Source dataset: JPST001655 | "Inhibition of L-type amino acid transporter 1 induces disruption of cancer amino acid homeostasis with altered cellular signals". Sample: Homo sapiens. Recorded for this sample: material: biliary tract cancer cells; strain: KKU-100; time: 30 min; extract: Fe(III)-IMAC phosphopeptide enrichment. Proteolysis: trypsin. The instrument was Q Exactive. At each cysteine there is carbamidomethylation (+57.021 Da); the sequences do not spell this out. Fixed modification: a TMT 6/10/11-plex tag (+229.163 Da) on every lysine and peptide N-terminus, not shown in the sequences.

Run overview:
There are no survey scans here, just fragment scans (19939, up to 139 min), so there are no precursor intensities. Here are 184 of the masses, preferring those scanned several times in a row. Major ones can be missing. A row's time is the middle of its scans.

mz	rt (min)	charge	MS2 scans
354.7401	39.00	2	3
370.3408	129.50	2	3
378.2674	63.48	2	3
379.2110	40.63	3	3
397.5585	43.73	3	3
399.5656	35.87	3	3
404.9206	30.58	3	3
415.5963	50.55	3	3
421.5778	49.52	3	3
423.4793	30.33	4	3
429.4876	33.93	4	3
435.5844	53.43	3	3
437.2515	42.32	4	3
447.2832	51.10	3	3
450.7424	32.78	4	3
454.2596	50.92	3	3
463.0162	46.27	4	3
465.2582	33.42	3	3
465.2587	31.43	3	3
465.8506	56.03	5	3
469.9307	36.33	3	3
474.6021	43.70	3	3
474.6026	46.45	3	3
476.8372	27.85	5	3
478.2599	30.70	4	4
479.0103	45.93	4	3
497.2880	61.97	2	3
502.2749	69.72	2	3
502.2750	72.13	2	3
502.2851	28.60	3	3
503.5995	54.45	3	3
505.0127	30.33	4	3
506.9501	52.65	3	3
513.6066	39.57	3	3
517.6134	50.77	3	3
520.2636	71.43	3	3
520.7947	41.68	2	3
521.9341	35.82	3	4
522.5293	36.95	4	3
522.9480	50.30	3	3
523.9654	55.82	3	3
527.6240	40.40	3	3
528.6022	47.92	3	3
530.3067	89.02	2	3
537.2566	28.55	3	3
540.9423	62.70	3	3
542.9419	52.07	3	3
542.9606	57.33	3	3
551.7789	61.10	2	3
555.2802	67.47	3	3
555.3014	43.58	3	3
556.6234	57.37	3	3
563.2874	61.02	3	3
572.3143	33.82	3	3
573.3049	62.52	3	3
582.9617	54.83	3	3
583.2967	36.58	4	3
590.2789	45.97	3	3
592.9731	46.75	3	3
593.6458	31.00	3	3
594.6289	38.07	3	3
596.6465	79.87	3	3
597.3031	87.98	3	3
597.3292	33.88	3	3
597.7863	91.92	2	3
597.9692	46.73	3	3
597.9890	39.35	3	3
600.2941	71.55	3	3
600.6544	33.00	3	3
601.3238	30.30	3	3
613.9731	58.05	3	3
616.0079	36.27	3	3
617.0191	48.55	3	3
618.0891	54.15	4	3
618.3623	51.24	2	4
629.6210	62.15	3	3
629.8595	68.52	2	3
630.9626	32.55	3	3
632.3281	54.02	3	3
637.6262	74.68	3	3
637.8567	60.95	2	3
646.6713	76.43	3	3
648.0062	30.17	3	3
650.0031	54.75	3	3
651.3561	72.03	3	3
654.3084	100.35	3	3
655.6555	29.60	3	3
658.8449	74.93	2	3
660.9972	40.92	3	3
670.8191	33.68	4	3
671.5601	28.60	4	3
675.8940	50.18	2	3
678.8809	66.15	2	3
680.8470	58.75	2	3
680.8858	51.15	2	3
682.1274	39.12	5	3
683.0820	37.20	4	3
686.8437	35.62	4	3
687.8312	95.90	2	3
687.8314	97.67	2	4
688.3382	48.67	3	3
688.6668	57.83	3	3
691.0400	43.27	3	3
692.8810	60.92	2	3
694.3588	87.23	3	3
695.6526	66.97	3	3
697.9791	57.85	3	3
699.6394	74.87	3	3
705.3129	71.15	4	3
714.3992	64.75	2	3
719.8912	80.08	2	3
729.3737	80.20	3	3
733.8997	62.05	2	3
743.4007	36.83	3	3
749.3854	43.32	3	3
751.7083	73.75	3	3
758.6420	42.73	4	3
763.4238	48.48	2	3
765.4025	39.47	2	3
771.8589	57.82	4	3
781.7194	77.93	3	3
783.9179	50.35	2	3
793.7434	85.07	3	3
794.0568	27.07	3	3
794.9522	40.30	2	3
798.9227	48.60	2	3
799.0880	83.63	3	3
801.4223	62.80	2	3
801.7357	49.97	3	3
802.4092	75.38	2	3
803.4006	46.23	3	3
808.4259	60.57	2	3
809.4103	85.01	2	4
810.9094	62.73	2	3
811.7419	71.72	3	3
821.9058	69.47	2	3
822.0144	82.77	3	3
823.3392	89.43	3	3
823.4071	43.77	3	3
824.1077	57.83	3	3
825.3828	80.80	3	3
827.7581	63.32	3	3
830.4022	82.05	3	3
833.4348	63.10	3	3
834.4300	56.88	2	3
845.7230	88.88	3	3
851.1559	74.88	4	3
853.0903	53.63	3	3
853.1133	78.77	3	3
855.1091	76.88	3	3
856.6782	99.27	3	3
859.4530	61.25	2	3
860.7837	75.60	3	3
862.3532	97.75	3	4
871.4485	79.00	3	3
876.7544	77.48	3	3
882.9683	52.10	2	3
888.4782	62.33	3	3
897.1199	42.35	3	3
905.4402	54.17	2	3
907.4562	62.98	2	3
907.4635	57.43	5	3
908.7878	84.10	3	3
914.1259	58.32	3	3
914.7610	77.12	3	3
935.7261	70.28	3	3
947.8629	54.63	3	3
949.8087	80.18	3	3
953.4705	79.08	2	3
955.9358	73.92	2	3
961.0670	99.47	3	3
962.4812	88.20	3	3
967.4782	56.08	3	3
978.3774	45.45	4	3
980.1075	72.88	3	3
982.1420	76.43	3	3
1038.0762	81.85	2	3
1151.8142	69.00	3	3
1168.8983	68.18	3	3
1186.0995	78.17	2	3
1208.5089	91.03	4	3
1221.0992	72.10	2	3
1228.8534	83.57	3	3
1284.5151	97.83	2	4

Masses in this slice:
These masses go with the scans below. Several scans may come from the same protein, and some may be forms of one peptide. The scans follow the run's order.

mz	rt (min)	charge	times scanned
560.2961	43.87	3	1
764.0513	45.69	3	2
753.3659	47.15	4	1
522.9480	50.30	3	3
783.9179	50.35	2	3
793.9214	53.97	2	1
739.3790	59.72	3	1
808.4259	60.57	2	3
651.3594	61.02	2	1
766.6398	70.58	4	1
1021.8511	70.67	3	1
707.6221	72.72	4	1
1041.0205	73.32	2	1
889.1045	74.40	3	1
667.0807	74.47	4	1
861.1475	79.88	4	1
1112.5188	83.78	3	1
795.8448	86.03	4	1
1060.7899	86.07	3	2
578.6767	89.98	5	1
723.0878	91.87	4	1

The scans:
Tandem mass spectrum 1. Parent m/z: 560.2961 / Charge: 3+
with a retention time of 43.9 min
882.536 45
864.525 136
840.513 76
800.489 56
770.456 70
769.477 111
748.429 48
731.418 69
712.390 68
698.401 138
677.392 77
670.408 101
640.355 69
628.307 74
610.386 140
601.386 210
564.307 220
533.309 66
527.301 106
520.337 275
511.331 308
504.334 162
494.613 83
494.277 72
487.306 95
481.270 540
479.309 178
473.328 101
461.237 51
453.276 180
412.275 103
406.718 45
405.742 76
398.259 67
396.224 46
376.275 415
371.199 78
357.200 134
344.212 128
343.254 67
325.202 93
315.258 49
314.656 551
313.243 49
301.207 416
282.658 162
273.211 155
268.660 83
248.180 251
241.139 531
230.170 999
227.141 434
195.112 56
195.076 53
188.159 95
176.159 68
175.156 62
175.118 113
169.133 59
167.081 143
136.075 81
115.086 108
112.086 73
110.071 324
Rank 1: GGHM(+15.99)IAVS(+79.97)PQK - 0.99
Assigned peaks: 376.275 is y1, 504.334 is y2, 601.386 is y3, 344.212 is b2, 481.270 is b3, 241.139 is b3++, 628.307 is b4, 314.656 is b4++, 371.199 is b5++, 406.718 is b6++, 487.306 is y2-NH3, 670.408 is y4-H3PO4, 769.477 is y5-H3PO4, 840.513 is y6-H3PO4, 461.237 is y6-NH3++, 564.307 is b4-CH4SO, 677.392 is b5-CH4SO, 748.429 is b6-CH4SO, 453.276 is a3, 110.071 is immonium H, 230.170 is tag ion

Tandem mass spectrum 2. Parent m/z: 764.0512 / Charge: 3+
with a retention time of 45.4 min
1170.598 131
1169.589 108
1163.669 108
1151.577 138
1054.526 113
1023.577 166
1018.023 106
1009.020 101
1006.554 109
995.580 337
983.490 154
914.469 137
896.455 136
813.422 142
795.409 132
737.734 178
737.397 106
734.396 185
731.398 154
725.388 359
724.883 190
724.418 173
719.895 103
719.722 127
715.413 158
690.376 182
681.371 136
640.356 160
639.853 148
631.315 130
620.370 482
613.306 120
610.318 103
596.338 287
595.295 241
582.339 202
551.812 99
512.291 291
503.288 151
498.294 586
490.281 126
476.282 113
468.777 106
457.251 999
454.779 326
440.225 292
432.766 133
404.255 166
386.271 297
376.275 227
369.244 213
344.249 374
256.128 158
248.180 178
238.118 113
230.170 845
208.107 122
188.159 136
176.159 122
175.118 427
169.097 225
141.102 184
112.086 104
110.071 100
Rank 1: RPPGPTTSPASTSLSS(+79.97)PGQR - 0.45 or RPPGPTTSPASTS(+79.97)LSSPGQR - 0.35 or RPPGPTTSPASTSLS(+79.97)SPGQR - 0.05 or none of these - 0.15
Assigned peaks, taking the likeliest candidate: 175.118 is y1, 457.251 is y4, 386.271 is b1, 468.777 is b7++, 1023.577 is b8, 512.291 is b8++, 596.338 is b10++, 639.853 is b11++, 690.376 is b12++, 440.225 is y4-NH3, 613.306 is y6-H3PO4, 813.422 is y8-H3PO4, 914.469 is y9-H3PO4, 1169.589 is y12-H3PO4, 620.370 is b4-NH3, 1006.554 is b8-NH3, 503.288 is b8-H2O++, 551.812 is b9-H2O++, 681.371 is b12-H2O++, 724.883 is b13-H2O++, 995.580 is a8, 731.398 is precursor-H3PO4+++, 141.102 is int PA-CO, 169.097 is int PA, 238.118 is int GPT-H2O, 256.128 is int GPT, 112.086 is immonium R-NH3, 230.170 is tag ion, 640.356 is b11++ 13C, 1170.598 is y12-H3PO4 13C

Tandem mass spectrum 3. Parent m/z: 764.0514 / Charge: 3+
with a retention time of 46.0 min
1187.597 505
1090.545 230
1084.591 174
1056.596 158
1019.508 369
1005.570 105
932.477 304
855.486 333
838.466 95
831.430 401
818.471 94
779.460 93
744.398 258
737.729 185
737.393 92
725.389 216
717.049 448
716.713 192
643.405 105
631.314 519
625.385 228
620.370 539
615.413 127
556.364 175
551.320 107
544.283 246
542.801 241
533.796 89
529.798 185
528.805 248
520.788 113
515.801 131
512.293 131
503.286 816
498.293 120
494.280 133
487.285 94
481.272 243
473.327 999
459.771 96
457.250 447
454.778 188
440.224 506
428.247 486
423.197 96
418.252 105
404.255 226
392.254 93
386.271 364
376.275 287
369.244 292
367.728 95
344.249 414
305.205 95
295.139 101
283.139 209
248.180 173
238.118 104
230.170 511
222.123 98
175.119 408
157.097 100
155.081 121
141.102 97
Rank 1: RPPGPTTS(+79.97)PASTSLSSPGQR - 0.50 or RPPGPTT(+79.97)SPASTSLSSPGQR - 0.45
Assigned peaks, taking the likeliest candidate: 175.119 is y1, 457.250 is y4, 544.283 is y5, 631.314 is y6, 744.398 is y7, 831.430 is y8, 932.477 is y9, 1019.508 is y10, 1090.545 is y11, 1187.597 is y12, 386.271 is b1, 367.728 is b5++, 418.252 is b6++, 440.224 is y4-NH3, 620.370 is b4-NH3, 818.471 is b6-NH3, 459.771 is b7-H2O++, 1005.570 is b8-H3PO4, 503.286 is b8-H3PO4++, 155.081 is int PG, 283.139 is int PGQ, 230.170 is tag ion

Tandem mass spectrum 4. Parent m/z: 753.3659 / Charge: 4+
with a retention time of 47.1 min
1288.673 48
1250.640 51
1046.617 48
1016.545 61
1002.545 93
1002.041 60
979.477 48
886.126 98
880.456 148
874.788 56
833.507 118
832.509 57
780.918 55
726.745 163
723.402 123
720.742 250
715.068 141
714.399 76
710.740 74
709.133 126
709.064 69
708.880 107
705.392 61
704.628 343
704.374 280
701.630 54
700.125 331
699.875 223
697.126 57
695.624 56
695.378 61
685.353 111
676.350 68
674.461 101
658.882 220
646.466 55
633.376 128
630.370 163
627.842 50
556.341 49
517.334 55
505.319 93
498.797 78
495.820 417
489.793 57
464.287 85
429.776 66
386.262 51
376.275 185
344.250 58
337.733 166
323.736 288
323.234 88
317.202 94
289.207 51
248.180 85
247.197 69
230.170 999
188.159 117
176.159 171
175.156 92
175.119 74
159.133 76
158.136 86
Rank 1: SKPSS(+79.97)S(+79.97)EEDEGPGDKQEK - 0.85 or SKPS(+79.97)SS(+79.97)EEDEGPGDKQEK - 0.10
Assigned peaks, taking the likeliest candidate: 376.275 is y1, 505.319 is y2, 633.376 is y3, 495.820 is y4++, 630.370 is y7++, 658.882 is y8++, 723.402 is y9++, 780.918 is y10++, 317.202 is b1, 674.461 is b2, 337.733 is b2++, 386.262 is b3++, 429.776 is b4++, 714.399 is y9-H2O++, 464.287 is b5-H3PO4++, 289.207 is a1, 646.466 is a2, 230.170 is tag ion

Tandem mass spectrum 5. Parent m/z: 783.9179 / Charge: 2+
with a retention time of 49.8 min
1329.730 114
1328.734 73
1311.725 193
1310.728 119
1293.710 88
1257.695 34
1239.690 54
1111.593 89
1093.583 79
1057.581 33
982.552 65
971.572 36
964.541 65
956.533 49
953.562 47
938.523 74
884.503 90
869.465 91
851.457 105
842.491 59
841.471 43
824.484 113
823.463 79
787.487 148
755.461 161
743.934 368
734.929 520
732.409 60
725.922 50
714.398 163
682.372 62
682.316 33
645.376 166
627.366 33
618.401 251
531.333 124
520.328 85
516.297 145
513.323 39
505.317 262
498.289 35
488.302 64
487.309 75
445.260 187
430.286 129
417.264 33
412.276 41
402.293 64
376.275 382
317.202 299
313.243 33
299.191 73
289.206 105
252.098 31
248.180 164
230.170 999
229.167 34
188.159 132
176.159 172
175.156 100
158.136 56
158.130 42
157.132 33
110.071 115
Rank 1: SLTNS(+79.97)HLEK - 0.98
Assigned peaks: 376.275 is y1, 505.317 is y2, 618.401 is y3, 755.461 is y4, 317.202 is b1, 430.286 is b2, 531.333 is b3, 645.376 is b4, 487.309 is y2-H2O, 824.484 is y5-H3PO4, 938.523 is y6-H3PO4, 412.276 is b2-H2O, 513.323 is b3-H2O, 627.366 is b4-H2O, 714.398 is b5-H3PO4, 851.457 is b6-H3PO4, 964.541 is b7-H3PO4, 1093.583 is b8-H3PO4, 289.206 is a1, 402.293 is a2, 734.929 is precursor-H3PO4++, 110.071 is immonium H, 230.170 is tag ion

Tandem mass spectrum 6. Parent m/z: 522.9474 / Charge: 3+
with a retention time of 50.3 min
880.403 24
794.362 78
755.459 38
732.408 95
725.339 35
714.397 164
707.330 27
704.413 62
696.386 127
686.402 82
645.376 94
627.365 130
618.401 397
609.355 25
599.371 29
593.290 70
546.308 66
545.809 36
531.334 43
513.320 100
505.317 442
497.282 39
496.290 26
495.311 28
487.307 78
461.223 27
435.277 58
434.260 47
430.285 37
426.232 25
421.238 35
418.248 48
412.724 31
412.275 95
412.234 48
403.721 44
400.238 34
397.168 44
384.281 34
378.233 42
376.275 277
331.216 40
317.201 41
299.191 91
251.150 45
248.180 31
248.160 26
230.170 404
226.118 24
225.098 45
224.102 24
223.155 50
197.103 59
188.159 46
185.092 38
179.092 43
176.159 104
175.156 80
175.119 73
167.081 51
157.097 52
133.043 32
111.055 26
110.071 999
Same neutral mass as scan 5, at another charge. A modification may sit on another residue here, which would move the fragments between the two sites. Recurring here: that scan's y1, y2, y3 and y4.
Rank 1: S(+79.97)LTNSHLEK - 0.60 or SLT(+79.97)NSHLEK - 0.25 or SLTNS(+79.97)HLEK - 0.10
Assigned peaks, taking the likeliest candidate: 376.275 is y1, 505.317 is y2, 618.401 is y3, 755.459 is y4, 378.233 is y4++, 397.168 is b1, 725.339 is b4, 487.307 is y2-H2O, 412.275 is b2-H3PO4, 513.320 is b3-H3PO4, 593.290 is b3-H2O, 627.365 is b4-H3PO4, 707.330 is b4-H2O, 714.397 is b5-H3PO4, 794.362 is b5-H2O, 426.232 is b6-H3PO4++, 197.103 is int SH-CO, 223.155 is int HL-CO, 225.098 is int SH, 251.150 is int HL, 110.071 is immonium H, 230.170 is tag ion

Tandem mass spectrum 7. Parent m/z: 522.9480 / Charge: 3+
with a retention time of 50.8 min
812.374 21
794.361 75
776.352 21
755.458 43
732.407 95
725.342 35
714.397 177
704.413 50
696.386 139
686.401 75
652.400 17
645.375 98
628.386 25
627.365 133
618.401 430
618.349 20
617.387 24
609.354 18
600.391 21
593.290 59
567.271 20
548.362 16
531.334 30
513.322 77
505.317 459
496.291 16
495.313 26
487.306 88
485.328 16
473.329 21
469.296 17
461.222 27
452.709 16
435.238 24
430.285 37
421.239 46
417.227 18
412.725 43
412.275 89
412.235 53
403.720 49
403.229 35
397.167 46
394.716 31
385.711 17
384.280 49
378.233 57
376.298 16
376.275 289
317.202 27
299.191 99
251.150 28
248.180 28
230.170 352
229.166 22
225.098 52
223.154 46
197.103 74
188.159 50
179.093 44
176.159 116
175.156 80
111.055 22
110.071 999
Same neutral mass as scan 5, in a different charge state. A modification may sit on another residue here, which would move the fragments between the two sites. Recurring here: that scan's y1, y2, y3 and y4.
Rank 1: S(+79.97)LTNSHLEK - 0.50 or SLT(+79.97)NSHLEK - 0.40 or SLTNS(+79.97)HLEK - 0.05
Assigned peaks, taking the likeliest candidate: 376.275 is y1, 505.317 is y2, 618.401 is y3, 755.458 is y4, 378.233 is y4++, 397.167 is b1, 725.342 is b4, 812.374 is b5, 487.306 is y2-H2O, 600.391 is y3-H2O, 412.275 is b2-H3PO4, 513.322 is b3-H3PO4, 593.290 is b3-H2O, 627.365 is b4-H3PO4, 714.397 is b5-H3PO4, 794.361 is b5-H2O, 197.103 is int SH-CO, 223.154 is int HL-CO, 225.098 is int SH, 251.150 is int HL, 110.071 is immonium H, 230.170 is tag ion

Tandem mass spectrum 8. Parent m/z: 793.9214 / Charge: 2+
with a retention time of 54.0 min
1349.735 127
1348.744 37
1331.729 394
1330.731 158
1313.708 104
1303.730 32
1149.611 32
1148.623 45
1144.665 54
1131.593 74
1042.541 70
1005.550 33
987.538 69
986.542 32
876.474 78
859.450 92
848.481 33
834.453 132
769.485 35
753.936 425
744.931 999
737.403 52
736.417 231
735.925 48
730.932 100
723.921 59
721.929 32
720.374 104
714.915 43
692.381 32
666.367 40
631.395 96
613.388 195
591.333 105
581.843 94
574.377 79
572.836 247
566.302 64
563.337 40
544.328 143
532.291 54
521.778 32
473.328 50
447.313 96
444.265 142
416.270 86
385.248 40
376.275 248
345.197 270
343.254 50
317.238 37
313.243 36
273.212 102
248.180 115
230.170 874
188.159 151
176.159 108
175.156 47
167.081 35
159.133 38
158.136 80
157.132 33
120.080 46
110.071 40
Rank 1: DVFERPS(+79.97)AK - 0.99
Assigned peaks: 376.275 is y1, 447.313 is y2, 345.197 is b1, 444.265 is b2, 591.333 is b3, 720.374 is b4, 876.474 is b5, 613.388 is y4-H3PO4, 769.485 is y5-H3PO4, 385.248 is y5-H3PO4++, 1144.665 is y8-H3PO4, 572.836 is y8-H3PO4++, 859.450 is b5-NH3, 1042.541 is b7-H3PO4, 521.778 is b7-H3PO4++, 416.270 is a2, 563.337 is a3, 692.381 is a4, 848.481 is a5, 744.931 is precursor-H3PO4++, 532.291 is int VFER, 120.080 is immonium F, 230.170 is tag ion

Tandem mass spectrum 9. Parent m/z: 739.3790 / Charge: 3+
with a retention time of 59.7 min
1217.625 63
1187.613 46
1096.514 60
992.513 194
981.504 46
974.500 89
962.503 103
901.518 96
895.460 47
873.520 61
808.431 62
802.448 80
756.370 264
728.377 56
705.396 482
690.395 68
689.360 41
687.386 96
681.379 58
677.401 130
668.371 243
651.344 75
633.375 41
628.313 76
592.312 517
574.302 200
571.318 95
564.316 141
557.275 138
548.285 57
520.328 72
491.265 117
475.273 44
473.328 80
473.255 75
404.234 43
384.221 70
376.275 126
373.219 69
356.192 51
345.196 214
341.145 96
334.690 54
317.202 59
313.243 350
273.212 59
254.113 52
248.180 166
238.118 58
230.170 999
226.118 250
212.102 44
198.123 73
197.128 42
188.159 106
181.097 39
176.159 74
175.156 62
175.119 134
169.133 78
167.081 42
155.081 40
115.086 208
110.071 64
Rank 1: SSSTLPVPQPSS(+79.97)APPTPTR - 0.80 or SSSTLPVPQPS(+79.97)SAPPTPTR - 0.15
Assigned peaks, taking the likeliest candidate: 175.119 is y1, 373.219 is y3, 571.318 is y5, 668.371 is y6, 334.690 is y6++, 756.370 is y14++, 317.202 is b1, 404.234 is b2, 491.265 is b3, 592.312 is b4, 705.396 is b5, 802.448 is b6, 901.518 is b7, 356.192 is y3-NH3, 651.344 is y6-NH3, 808.431 is y8-H3PO4, 895.460 is y9-H3PO4, 992.513 is y10-H3PO4, 1217.625 is y12-H3PO4, 473.255 is b3-H2O, 574.302 is b4-H2O, 687.386 is b5-H2O, 564.316 is a4, 677.401 is a5, 873.520 is a7, 230.170 is tag ion

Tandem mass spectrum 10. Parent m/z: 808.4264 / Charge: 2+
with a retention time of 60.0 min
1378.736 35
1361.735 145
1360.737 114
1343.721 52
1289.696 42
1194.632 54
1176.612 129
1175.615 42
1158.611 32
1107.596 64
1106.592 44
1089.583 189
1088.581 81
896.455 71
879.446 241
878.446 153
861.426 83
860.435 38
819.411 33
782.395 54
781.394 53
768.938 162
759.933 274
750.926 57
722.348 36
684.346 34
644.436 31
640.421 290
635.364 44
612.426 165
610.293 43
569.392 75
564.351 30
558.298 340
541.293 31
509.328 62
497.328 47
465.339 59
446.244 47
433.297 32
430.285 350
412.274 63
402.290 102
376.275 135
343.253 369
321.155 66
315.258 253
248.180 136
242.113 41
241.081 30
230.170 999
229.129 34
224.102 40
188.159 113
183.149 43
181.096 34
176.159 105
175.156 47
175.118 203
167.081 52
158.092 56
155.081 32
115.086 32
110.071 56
Rank 1: LSPLPPGS(+79.97)PGSAAR - 0.99
Assigned peaks: 175.118 is y1, 558.298 is y6, 343.253 is b1, 430.285 is b2, 640.421 is b4, 158.092 is y1-NH3, 229.129 is y2-NH3, 684.346 is y8-H3PO4, 781.394 is y9-H3PO4, 878.446 is y10-H3PO4, 1088.581 is y12-H3PO4, 1175.615 is y13-H3PO4, 412.274 is b2-H2O, 509.328 is b3-H2O, 315.258 is a1, 402.290 is a2, 612.426 is a4, 224.102 is int PGS-H2O, 242.113 is int PGS, 230.170 is tag ion

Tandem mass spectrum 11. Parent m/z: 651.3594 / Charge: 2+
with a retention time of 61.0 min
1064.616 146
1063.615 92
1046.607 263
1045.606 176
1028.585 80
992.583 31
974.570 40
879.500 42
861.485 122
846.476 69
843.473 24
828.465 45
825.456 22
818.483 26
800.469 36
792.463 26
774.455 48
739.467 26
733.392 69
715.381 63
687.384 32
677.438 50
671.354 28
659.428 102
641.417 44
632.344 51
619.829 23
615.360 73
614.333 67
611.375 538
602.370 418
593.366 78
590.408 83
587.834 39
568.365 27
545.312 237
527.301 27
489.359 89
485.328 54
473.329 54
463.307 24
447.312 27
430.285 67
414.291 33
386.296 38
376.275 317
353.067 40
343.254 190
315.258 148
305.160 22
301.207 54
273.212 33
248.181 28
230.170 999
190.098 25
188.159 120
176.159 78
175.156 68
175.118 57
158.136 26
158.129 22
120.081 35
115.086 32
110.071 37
Rank 1: ISDS(+79.97)TLK - 0.75 or ISDST(+79.97)LK - 0.20
Assigned peaks, taking the likeliest candidate: 376.275 is y1, 489.359 is y2, 590.408 is y3, 343.254 is b1, 430.285 is b2, 545.312 is b3, 659.428 is y4-H3PO4, 774.455 is y5-H3PO4, 861.485 is y6-H3PO4, 527.301 is b3-H2O, 614.333 is b4-H3PO4, 715.381 is b5-H3PO4, 828.465 is b6-H3PO4, 315.258 is a1, 602.370 is precursor-H3PO4++, 230.170 is tag ion

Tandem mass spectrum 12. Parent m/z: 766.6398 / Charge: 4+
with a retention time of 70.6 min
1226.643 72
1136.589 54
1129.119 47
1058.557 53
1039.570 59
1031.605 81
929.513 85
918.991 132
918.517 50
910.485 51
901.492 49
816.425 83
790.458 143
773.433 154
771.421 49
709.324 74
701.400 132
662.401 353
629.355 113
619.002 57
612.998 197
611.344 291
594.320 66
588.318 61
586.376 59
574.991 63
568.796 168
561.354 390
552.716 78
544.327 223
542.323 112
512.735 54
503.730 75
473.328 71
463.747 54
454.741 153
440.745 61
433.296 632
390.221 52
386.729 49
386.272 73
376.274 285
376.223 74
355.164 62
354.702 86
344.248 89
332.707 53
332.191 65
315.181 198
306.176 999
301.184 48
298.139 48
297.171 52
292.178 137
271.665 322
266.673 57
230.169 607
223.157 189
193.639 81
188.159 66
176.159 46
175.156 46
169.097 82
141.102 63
Rank 1: RSS(+79.97)S(+79.97)PAELDLKDDLQQTQGK - 0.65 or RS(+79.97)SS(+79.97)PAELDLKDDLQQTQGK - 0.30
Assigned peaks, taking the likeliest candidate: 376.274 is y1, 433.296 is y2, 561.354 is y3, 662.401 is y4, 790.458 is y5, 918.517 is y6, 1031.605 is y7, 1129.119 is y16++, 386.272 is b1, 193.639 is b1++, 552.716 is b7++, 544.327 is y3-NH3, 773.433 is y5-NH3, 386.729 is y5-H2O++, 901.492 is y6-NH3, 542.323 is b3-H3PO4, 271.665 is b3-H3PO4++, 709.324 is b4-H3PO4, 355.164 is b4-H3PO4++, 503.730 is b7-H3PO4++, 298.139 is int PAE, 586.376 is int DLK, 588.318 is int KDD, 701.400 is int DLKD, 230.169 is tag ion

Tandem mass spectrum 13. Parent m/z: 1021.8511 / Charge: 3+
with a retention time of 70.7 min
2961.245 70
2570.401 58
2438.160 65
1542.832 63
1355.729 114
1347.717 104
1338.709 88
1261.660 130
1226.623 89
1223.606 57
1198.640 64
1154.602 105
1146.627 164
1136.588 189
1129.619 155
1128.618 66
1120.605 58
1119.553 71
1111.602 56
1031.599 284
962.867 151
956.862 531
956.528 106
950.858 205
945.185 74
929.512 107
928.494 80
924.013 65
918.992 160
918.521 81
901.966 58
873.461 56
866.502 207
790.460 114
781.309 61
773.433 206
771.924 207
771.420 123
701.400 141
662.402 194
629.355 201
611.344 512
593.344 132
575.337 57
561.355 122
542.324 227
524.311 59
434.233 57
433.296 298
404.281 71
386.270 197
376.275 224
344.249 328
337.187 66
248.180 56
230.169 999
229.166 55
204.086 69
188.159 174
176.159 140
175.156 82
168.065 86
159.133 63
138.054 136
Rank 1: RSS(+79.97)S(+79.97)PAELDLKDDLQQTQGK - 0.65 or RS(+79.97)SS(+79.97)PAELDLKDDLQQTQGK - 0.30
Assigned peaks, taking the likeliest candidate: 376.275 is y1, 433.296 is y2, 561.355 is y3, 662.402 is y4, 790.460 is y5, 918.521 is y6, 1031.599 is y7, 1146.627 is y8, 1261.660 is y9, 866.502 is y11++, 924.013 is y12++, 386.270 is b1, 773.433 is y5-NH3, 1128.618 is y8-H2O, 1120.605 is y16-NH3++, 542.324 is b3-H3PO4, 701.400 is int DLKD, 230.169 is tag ion

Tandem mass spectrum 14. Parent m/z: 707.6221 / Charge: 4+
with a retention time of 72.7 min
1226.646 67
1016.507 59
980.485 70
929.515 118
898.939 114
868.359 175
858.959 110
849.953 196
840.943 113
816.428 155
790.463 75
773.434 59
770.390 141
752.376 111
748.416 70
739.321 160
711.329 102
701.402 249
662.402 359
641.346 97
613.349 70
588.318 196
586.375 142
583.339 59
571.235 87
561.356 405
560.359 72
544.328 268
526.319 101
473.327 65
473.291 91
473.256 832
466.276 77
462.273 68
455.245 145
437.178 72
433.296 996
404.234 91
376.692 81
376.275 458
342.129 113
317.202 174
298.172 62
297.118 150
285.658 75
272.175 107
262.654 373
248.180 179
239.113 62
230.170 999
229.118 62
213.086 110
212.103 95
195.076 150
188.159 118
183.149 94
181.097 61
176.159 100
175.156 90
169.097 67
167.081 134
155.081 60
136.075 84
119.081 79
Rank 1: SSS(+79.97)PAELDLKDDLQQTQGK - 0.95
Assigned peaks: 376.275 is y1, 433.296 is y2, 561.356 is y3, 662.402 is y4, 790.463 is y5, 317.202 is b1, 404.234 is b2, 571.235 is b3, 739.321 is b5, 868.359 is b6, 898.939 is b12++, 544.328 is y3-NH3, 773.434 is y5-NH3, 473.256 is b3-H3PO4, 641.346 is b5-H3PO4, 770.390 is b6-H3PO4, 849.953 is b12-H3PO4++, 711.329 is a5, 169.097 is int PA, 229.118 is int LD, 473.291 is int KD, 586.375 is int DLK, 588.318 is int KDD, 701.402 is int DLKD, 230.170 is tag ion

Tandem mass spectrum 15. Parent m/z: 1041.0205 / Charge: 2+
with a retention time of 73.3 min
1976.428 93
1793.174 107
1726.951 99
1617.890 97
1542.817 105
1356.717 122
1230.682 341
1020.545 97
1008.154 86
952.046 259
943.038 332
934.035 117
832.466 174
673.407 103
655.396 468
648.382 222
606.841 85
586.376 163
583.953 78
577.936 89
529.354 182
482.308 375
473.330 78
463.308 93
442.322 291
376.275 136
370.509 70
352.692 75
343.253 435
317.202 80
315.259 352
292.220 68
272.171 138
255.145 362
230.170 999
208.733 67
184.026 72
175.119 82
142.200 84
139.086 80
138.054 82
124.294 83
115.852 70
Rank 1: IVSGS(+79.97)PISTPSPS(+79.97)PLPR - 0.90
Assigned peaks: 175.119 is y1, 272.171 is y2, 482.308 is y4, 343.253 is b1, 442.322 is b2, 529.354 is b3, 586.376 is b4, 255.145 is y2-NH3, 648.382 is y6-H3PO4, 832.466 is y8-H3PO4, 1020.545 is y10-H3PO4, 1230.682 is y12-H3PO4, 655.396 is b5-H3PO4, 315.259 is a1, 230.170 is tag ion

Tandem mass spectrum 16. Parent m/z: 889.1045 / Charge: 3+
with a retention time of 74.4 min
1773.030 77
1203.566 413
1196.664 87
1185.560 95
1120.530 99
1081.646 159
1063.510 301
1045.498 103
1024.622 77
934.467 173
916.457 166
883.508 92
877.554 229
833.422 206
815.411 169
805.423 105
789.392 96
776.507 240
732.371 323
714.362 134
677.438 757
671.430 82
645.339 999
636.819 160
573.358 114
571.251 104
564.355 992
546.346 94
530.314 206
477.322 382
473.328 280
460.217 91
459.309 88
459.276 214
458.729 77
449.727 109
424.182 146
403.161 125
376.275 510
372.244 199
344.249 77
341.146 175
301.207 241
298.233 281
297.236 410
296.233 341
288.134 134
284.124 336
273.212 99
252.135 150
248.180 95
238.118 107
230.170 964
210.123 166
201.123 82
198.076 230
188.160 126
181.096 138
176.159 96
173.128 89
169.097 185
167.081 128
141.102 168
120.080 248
Rank 1: AASADSTTEGT(+79.97)PADGFTVLSTK - 0.99
Assigned peaks: 376.275 is y1, 477.322 is y2, 564.355 is y3, 677.438 is y4, 776.507 is y5, 877.554 is y6, 1024.622 is y7, 1081.646 is y8, 1196.664 is y9, 301.207 is b1, 372.244 is b2, 459.276 is b3, 530.314 is b4, 645.339 is b5, 732.371 is b6, 833.422 is b7, 934.467 is b8, 1063.510 is b9, 1120.530 is b10, 459.309 is y2-H2O, 546.346 is y3-H2O, 714.362 is b6-H2O, 815.411 is b7-H2O, 916.457 is b8-H2O, 1045.498 is b9-H2O, 1203.566 is b11-H3PO4, 273.212 is a1, 344.249 is a2, 805.423 is a7, 141.102 is int PA-CO, 169.097 is int PA, 173.128 is int TV-CO, 201.123 is int TV, 284.124 is int PAD, 341.146 is int PADG, 120.080 is immonium F, 230.170 is tag ion

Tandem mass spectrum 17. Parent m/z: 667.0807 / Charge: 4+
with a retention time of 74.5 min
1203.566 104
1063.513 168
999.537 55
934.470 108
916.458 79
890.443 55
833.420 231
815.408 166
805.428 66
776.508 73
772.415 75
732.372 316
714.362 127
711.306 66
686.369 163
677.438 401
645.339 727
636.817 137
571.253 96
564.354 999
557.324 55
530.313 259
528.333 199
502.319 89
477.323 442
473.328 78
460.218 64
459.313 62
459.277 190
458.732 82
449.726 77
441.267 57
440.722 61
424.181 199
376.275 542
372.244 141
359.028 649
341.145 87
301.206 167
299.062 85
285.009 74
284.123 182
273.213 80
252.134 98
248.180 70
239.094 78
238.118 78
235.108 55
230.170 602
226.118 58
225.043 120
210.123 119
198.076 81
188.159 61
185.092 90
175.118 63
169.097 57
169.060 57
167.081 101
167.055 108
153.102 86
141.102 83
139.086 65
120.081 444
Same neutral mass as scan 16, at another charge and at about the same time. Recurring here: that scan's b7, b8, b9, y1, y2, y3, y4 and y5.
Rank 1: AASADSTTEGT(+79.97)PADGFTVLSTK - 0.85 or AASADSTTEGTPADGFT(+79.97)VLSTK - 0.10
Assigned peaks, taking the likeliest candidate: 376.275 is y1, 477.323 is y2, 564.354 is y3, 677.438 is y4, 776.508 is y5, 301.206 is b1, 372.244 is b2, 459.277 is b3, 530.313 is b4, 645.339 is b5, 732.372 is b6, 833.420 is b7, 934.470 is b8, 1063.513 is b9, 459.313 is y2-H2O, 441.267 is b3-H2O, 714.362 is b6-H2O, 815.408 is b7-H2O, 916.458 is b8-H2O, 1203.566 is b11-H3PO4, 273.213 is a1, 502.319 is a4, 805.428 is a7, 141.102 is int PA-CO, 169.097 is int PA, 284.123 is int PAD, 341.145 is int PADG, 120.081 is immonium F, 230.170 is tag ion

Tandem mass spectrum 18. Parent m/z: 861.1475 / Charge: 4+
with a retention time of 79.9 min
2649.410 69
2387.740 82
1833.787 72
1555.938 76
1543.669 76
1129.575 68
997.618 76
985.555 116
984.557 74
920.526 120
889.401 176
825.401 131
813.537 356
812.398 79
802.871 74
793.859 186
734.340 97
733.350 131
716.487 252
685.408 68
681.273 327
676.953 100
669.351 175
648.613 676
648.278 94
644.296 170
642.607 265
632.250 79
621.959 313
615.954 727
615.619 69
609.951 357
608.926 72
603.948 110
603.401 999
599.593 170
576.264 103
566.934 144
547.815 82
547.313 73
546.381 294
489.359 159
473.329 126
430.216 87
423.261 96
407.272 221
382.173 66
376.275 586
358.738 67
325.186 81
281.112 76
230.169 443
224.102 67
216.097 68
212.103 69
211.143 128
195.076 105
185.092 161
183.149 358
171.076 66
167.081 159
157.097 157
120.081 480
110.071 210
Rank 1: M(+15.99)QNNSS(+79.97)PSIS(+79.97)PNTSFTSDGSPSPLGGIK - 0.25 or M(+15.99)QNNSS(+79.97)PSISPNTSFTSDGS(+79.97)PSPLGGIK - 0.10 or M(+15.99)QNNS(+79.97)SPSIS(+79.97)PNTSFTSDGSPSPLGGIK - 0.10 or M(+15.99)QNNSS(+79.97)PS(+79.97)ISPNTSFTSDGSPSPLGGIK - 0.05 or none of these - 0.50
Assigned peaks, taking the likeliest candidate: 376.275 is y1, 489.359 is y2, 546.381 is y3, 603.401 is y4, 716.487 is y5, 813.537 is y6, 407.272 is y6++, 997.618 is y8, 733.350 is b4, 669.351 is b4-CH4SO, 889.401 is b6-H3PO4, 325.186 is int PLGG, 120.081 is immonium F, 230.169 is tag ion

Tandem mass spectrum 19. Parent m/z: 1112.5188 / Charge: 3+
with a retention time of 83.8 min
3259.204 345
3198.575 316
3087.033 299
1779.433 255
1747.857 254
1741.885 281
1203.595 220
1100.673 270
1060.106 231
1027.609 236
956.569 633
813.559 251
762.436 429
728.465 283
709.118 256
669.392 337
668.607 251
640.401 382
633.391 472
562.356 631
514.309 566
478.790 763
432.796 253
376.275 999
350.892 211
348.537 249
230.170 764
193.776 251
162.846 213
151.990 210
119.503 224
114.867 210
Rank 1: RSLAALDALNT(+79.97)DDENDEEEYEAWK - 0.85 or none of these - 0.15
Assigned peaks: 376.275 is y1, 562.356 is y2, 633.391 is y3, 762.436 is y4, 728.465 is b5, 956.569 is b7, 478.790 is b7++, 1027.609 is b8, 514.309 is b8++, 640.401 is b4-NH3, 669.392 is b11-H3PO4++, 230.170 is tag ion

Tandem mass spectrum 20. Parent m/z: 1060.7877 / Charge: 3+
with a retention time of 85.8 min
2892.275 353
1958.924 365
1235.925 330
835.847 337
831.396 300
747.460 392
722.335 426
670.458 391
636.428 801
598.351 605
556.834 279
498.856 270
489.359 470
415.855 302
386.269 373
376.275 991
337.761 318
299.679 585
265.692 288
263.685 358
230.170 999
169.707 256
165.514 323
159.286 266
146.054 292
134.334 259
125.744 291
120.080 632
Rank 1: RPDYAPMES(+79.97)S(+79.97)DEEDEEFQFIK - 0.55 or RPDY(+79.97)APMESS(+79.97)DEEDEEFQFIK - 0.20 or RPDY(+79.97)APMES(+79.97)SDEEDEEFQFIK - 0.15
Assigned peaks, taking the likeliest candidate: 376.275 is y1, 489.359 is y2, 636.428 is y3, 386.269 is b1, 598.351 is b3, 299.679 is b3++, 747.460 is y4-NH3, 120.080 is immonium F, 230.170 is tag ion

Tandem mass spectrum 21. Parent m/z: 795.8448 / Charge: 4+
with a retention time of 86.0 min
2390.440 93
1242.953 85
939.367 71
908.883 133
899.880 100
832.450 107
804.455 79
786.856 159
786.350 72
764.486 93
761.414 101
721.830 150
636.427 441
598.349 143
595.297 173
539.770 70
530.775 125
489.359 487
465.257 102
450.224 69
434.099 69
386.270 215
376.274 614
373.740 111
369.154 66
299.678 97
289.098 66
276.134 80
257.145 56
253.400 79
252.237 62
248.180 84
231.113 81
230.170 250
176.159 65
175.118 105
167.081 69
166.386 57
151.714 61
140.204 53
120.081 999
Rank 1: RPDYAPMES(+79.97)S(+79.97)DEEDEEFQFIK - 0.99
Assigned peaks: 376.274 is y1, 489.359 is y2, 636.427 is y3, 764.486 is y4, 386.270 is b1, 598.349 is b3, 299.678 is b3++, 761.414 is b4, 832.450 is b5, 465.257 is b6++, 530.775 is b7++, 595.297 is b8++, 804.455 is a5, 276.134 is int FQ, 120.081 is immonium F, 230.170 is tag ion

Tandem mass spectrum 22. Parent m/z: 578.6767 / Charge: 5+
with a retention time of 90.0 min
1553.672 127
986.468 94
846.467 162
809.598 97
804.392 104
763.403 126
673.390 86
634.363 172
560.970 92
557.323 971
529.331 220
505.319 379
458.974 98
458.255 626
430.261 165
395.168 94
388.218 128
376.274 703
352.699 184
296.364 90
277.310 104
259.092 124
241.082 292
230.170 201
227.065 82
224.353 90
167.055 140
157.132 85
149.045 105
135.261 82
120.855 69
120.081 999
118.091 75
Rank 1: GGNVFAALIQDQS(+79.97)EEEEEEEK - 0.90
Assigned peaks: 376.274 is y1, 505.319 is y2, 634.363 is y3, 763.403 is y4, 458.255 is b3, 557.323 is b4, 846.467 is b7, 430.261 is a3, 529.331 is a4, 241.082 is int EE-H2O, 259.092 is int EE, 120.081 is immonium F, 230.170 is tag ion

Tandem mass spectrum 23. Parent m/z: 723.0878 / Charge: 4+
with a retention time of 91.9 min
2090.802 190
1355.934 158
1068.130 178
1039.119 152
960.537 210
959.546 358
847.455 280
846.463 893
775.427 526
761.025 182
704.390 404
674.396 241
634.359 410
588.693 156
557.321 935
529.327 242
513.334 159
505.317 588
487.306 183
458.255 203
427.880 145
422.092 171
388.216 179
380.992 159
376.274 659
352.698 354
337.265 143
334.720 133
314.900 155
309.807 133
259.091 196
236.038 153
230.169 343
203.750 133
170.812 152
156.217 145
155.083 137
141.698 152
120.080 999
The same neutral mass as scan 22, in a different charge state, but 2 min later. Recurring here: scan 22's b3, b4, b7, y1, y2 and y3.
Rank 1: GGNVFAALIQDQS(+79.97)EEEEEEEK - 0.90
Assigned peaks: 376.274 is y1, 505.317 is y2, 634.359 is y3, 458.255 is b3, 557.321 is b4, 704.390 is b5, 775.427 is b6, 846.463 is b7, 959.546 is b8, 487.306 is y2-H2O, 529.327 is a4, 259.091 is int EE, 120.080 is immonium F, 230.169 is tag ion

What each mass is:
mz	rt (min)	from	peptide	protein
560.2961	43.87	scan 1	GGHM(+15.99)IAVS(+79.97)PQK	YEATS2
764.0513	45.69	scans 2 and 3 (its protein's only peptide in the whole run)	RPPGPTTS(+79.97)PASTSLSSPGQR (site uncertain)	PLCB3 (rests on one peptide)
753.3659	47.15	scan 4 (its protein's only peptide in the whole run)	SKPSS(+79.97)S(+79.97)EEDEGPGDKQEK (site uncertain)	XPC (rests on one peptide)
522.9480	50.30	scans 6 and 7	S(+79.97)LTNSHLEK (site uncertain)	SLC38A1
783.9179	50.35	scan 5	SLTNS(+79.97)HLEK	SLC38A1
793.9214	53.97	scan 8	DVFERPS(+79.97)AK	MFAP1
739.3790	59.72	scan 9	SSSTLPVPQPSS(+79.97)APPTPTR (site uncertain)	RBL2
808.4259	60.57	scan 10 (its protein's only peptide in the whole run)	LSPLPPGS(+79.97)PGSAAR	AEBP2 (rests on one peptide)
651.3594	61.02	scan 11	ISDS(+79.97)TLK (site uncertain)	YEATS2 (or a close relative)
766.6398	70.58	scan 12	RSS(+79.97)S(+79.97)PAELDLKDDLQQTQGK (site uncertain)	RALGAPA2
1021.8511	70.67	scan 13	RSS(+79.97)S(+79.97)PAELDLKDDLQQTQGK (site uncertain)	RALGAPA2
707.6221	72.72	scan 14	SSS(+79.97)PAELDLKDDLQQTQGK	RALGAPA2
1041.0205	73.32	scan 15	IVSGS(+79.97)PISTPSPS(+79.97)PLPR	YEATS2
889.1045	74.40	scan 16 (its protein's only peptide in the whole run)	AASADSTTEGT(+79.97)PADGFTVLSTK	MACROH2A1 (rests on one peptide)
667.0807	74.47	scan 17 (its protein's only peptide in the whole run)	AASADSTTEGT(+79.97)PADGFTVLSTK (site uncertain)	MACROH2A1 (rests on one peptide)
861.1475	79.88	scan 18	M(+15.99)QNNSS(+79.97)PSIS(+79.97)PNTSFTSDGSPSPLGGIK (only a guess)	XRN2, if the peptide is right
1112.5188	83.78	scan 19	RSLAALDALNT(+79.97)DDENDEEEYEAWK	MFAP1
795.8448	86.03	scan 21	RPDYAPMES(+79.97)S(+79.97)DEEDEEFQFIK	MFAP1
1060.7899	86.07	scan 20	RPDYAPMES(+79.97)S(+79.97)DEEDEEFQFIK (site uncertain)	MFAP1
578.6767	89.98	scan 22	GGNVFAALIQDQS(+79.97)EEEEEEEK	ABCF1
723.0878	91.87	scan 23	GGNVFAALIQDQS(+79.97)EEEEEEEK	ABCF1

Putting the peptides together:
- Scans 1, 11 and 15: 3 peptides of YEATS domain-containing protein 2 (YEATS2, Q9ULM3). These scans cover residues 461-477, 620-630 and 924-930 of its 1422 residues. 1 of the peptides could also come from a close relative.
- Scans 8, 19, 20 and 21: 3 peptides of Microfibrillar-associated protein 1 (MFAP1, P55081). These scans cover residues 44-64, 257-280 and 426-434 of its 439 residues.
- Scans 12, 13 and 14: 2 peptides of Ral GTPase-activating protein subunit alpha-2 (RALGAPA2, Q2PPJ7). These scans cover residues 818-837 of its 1873 residues.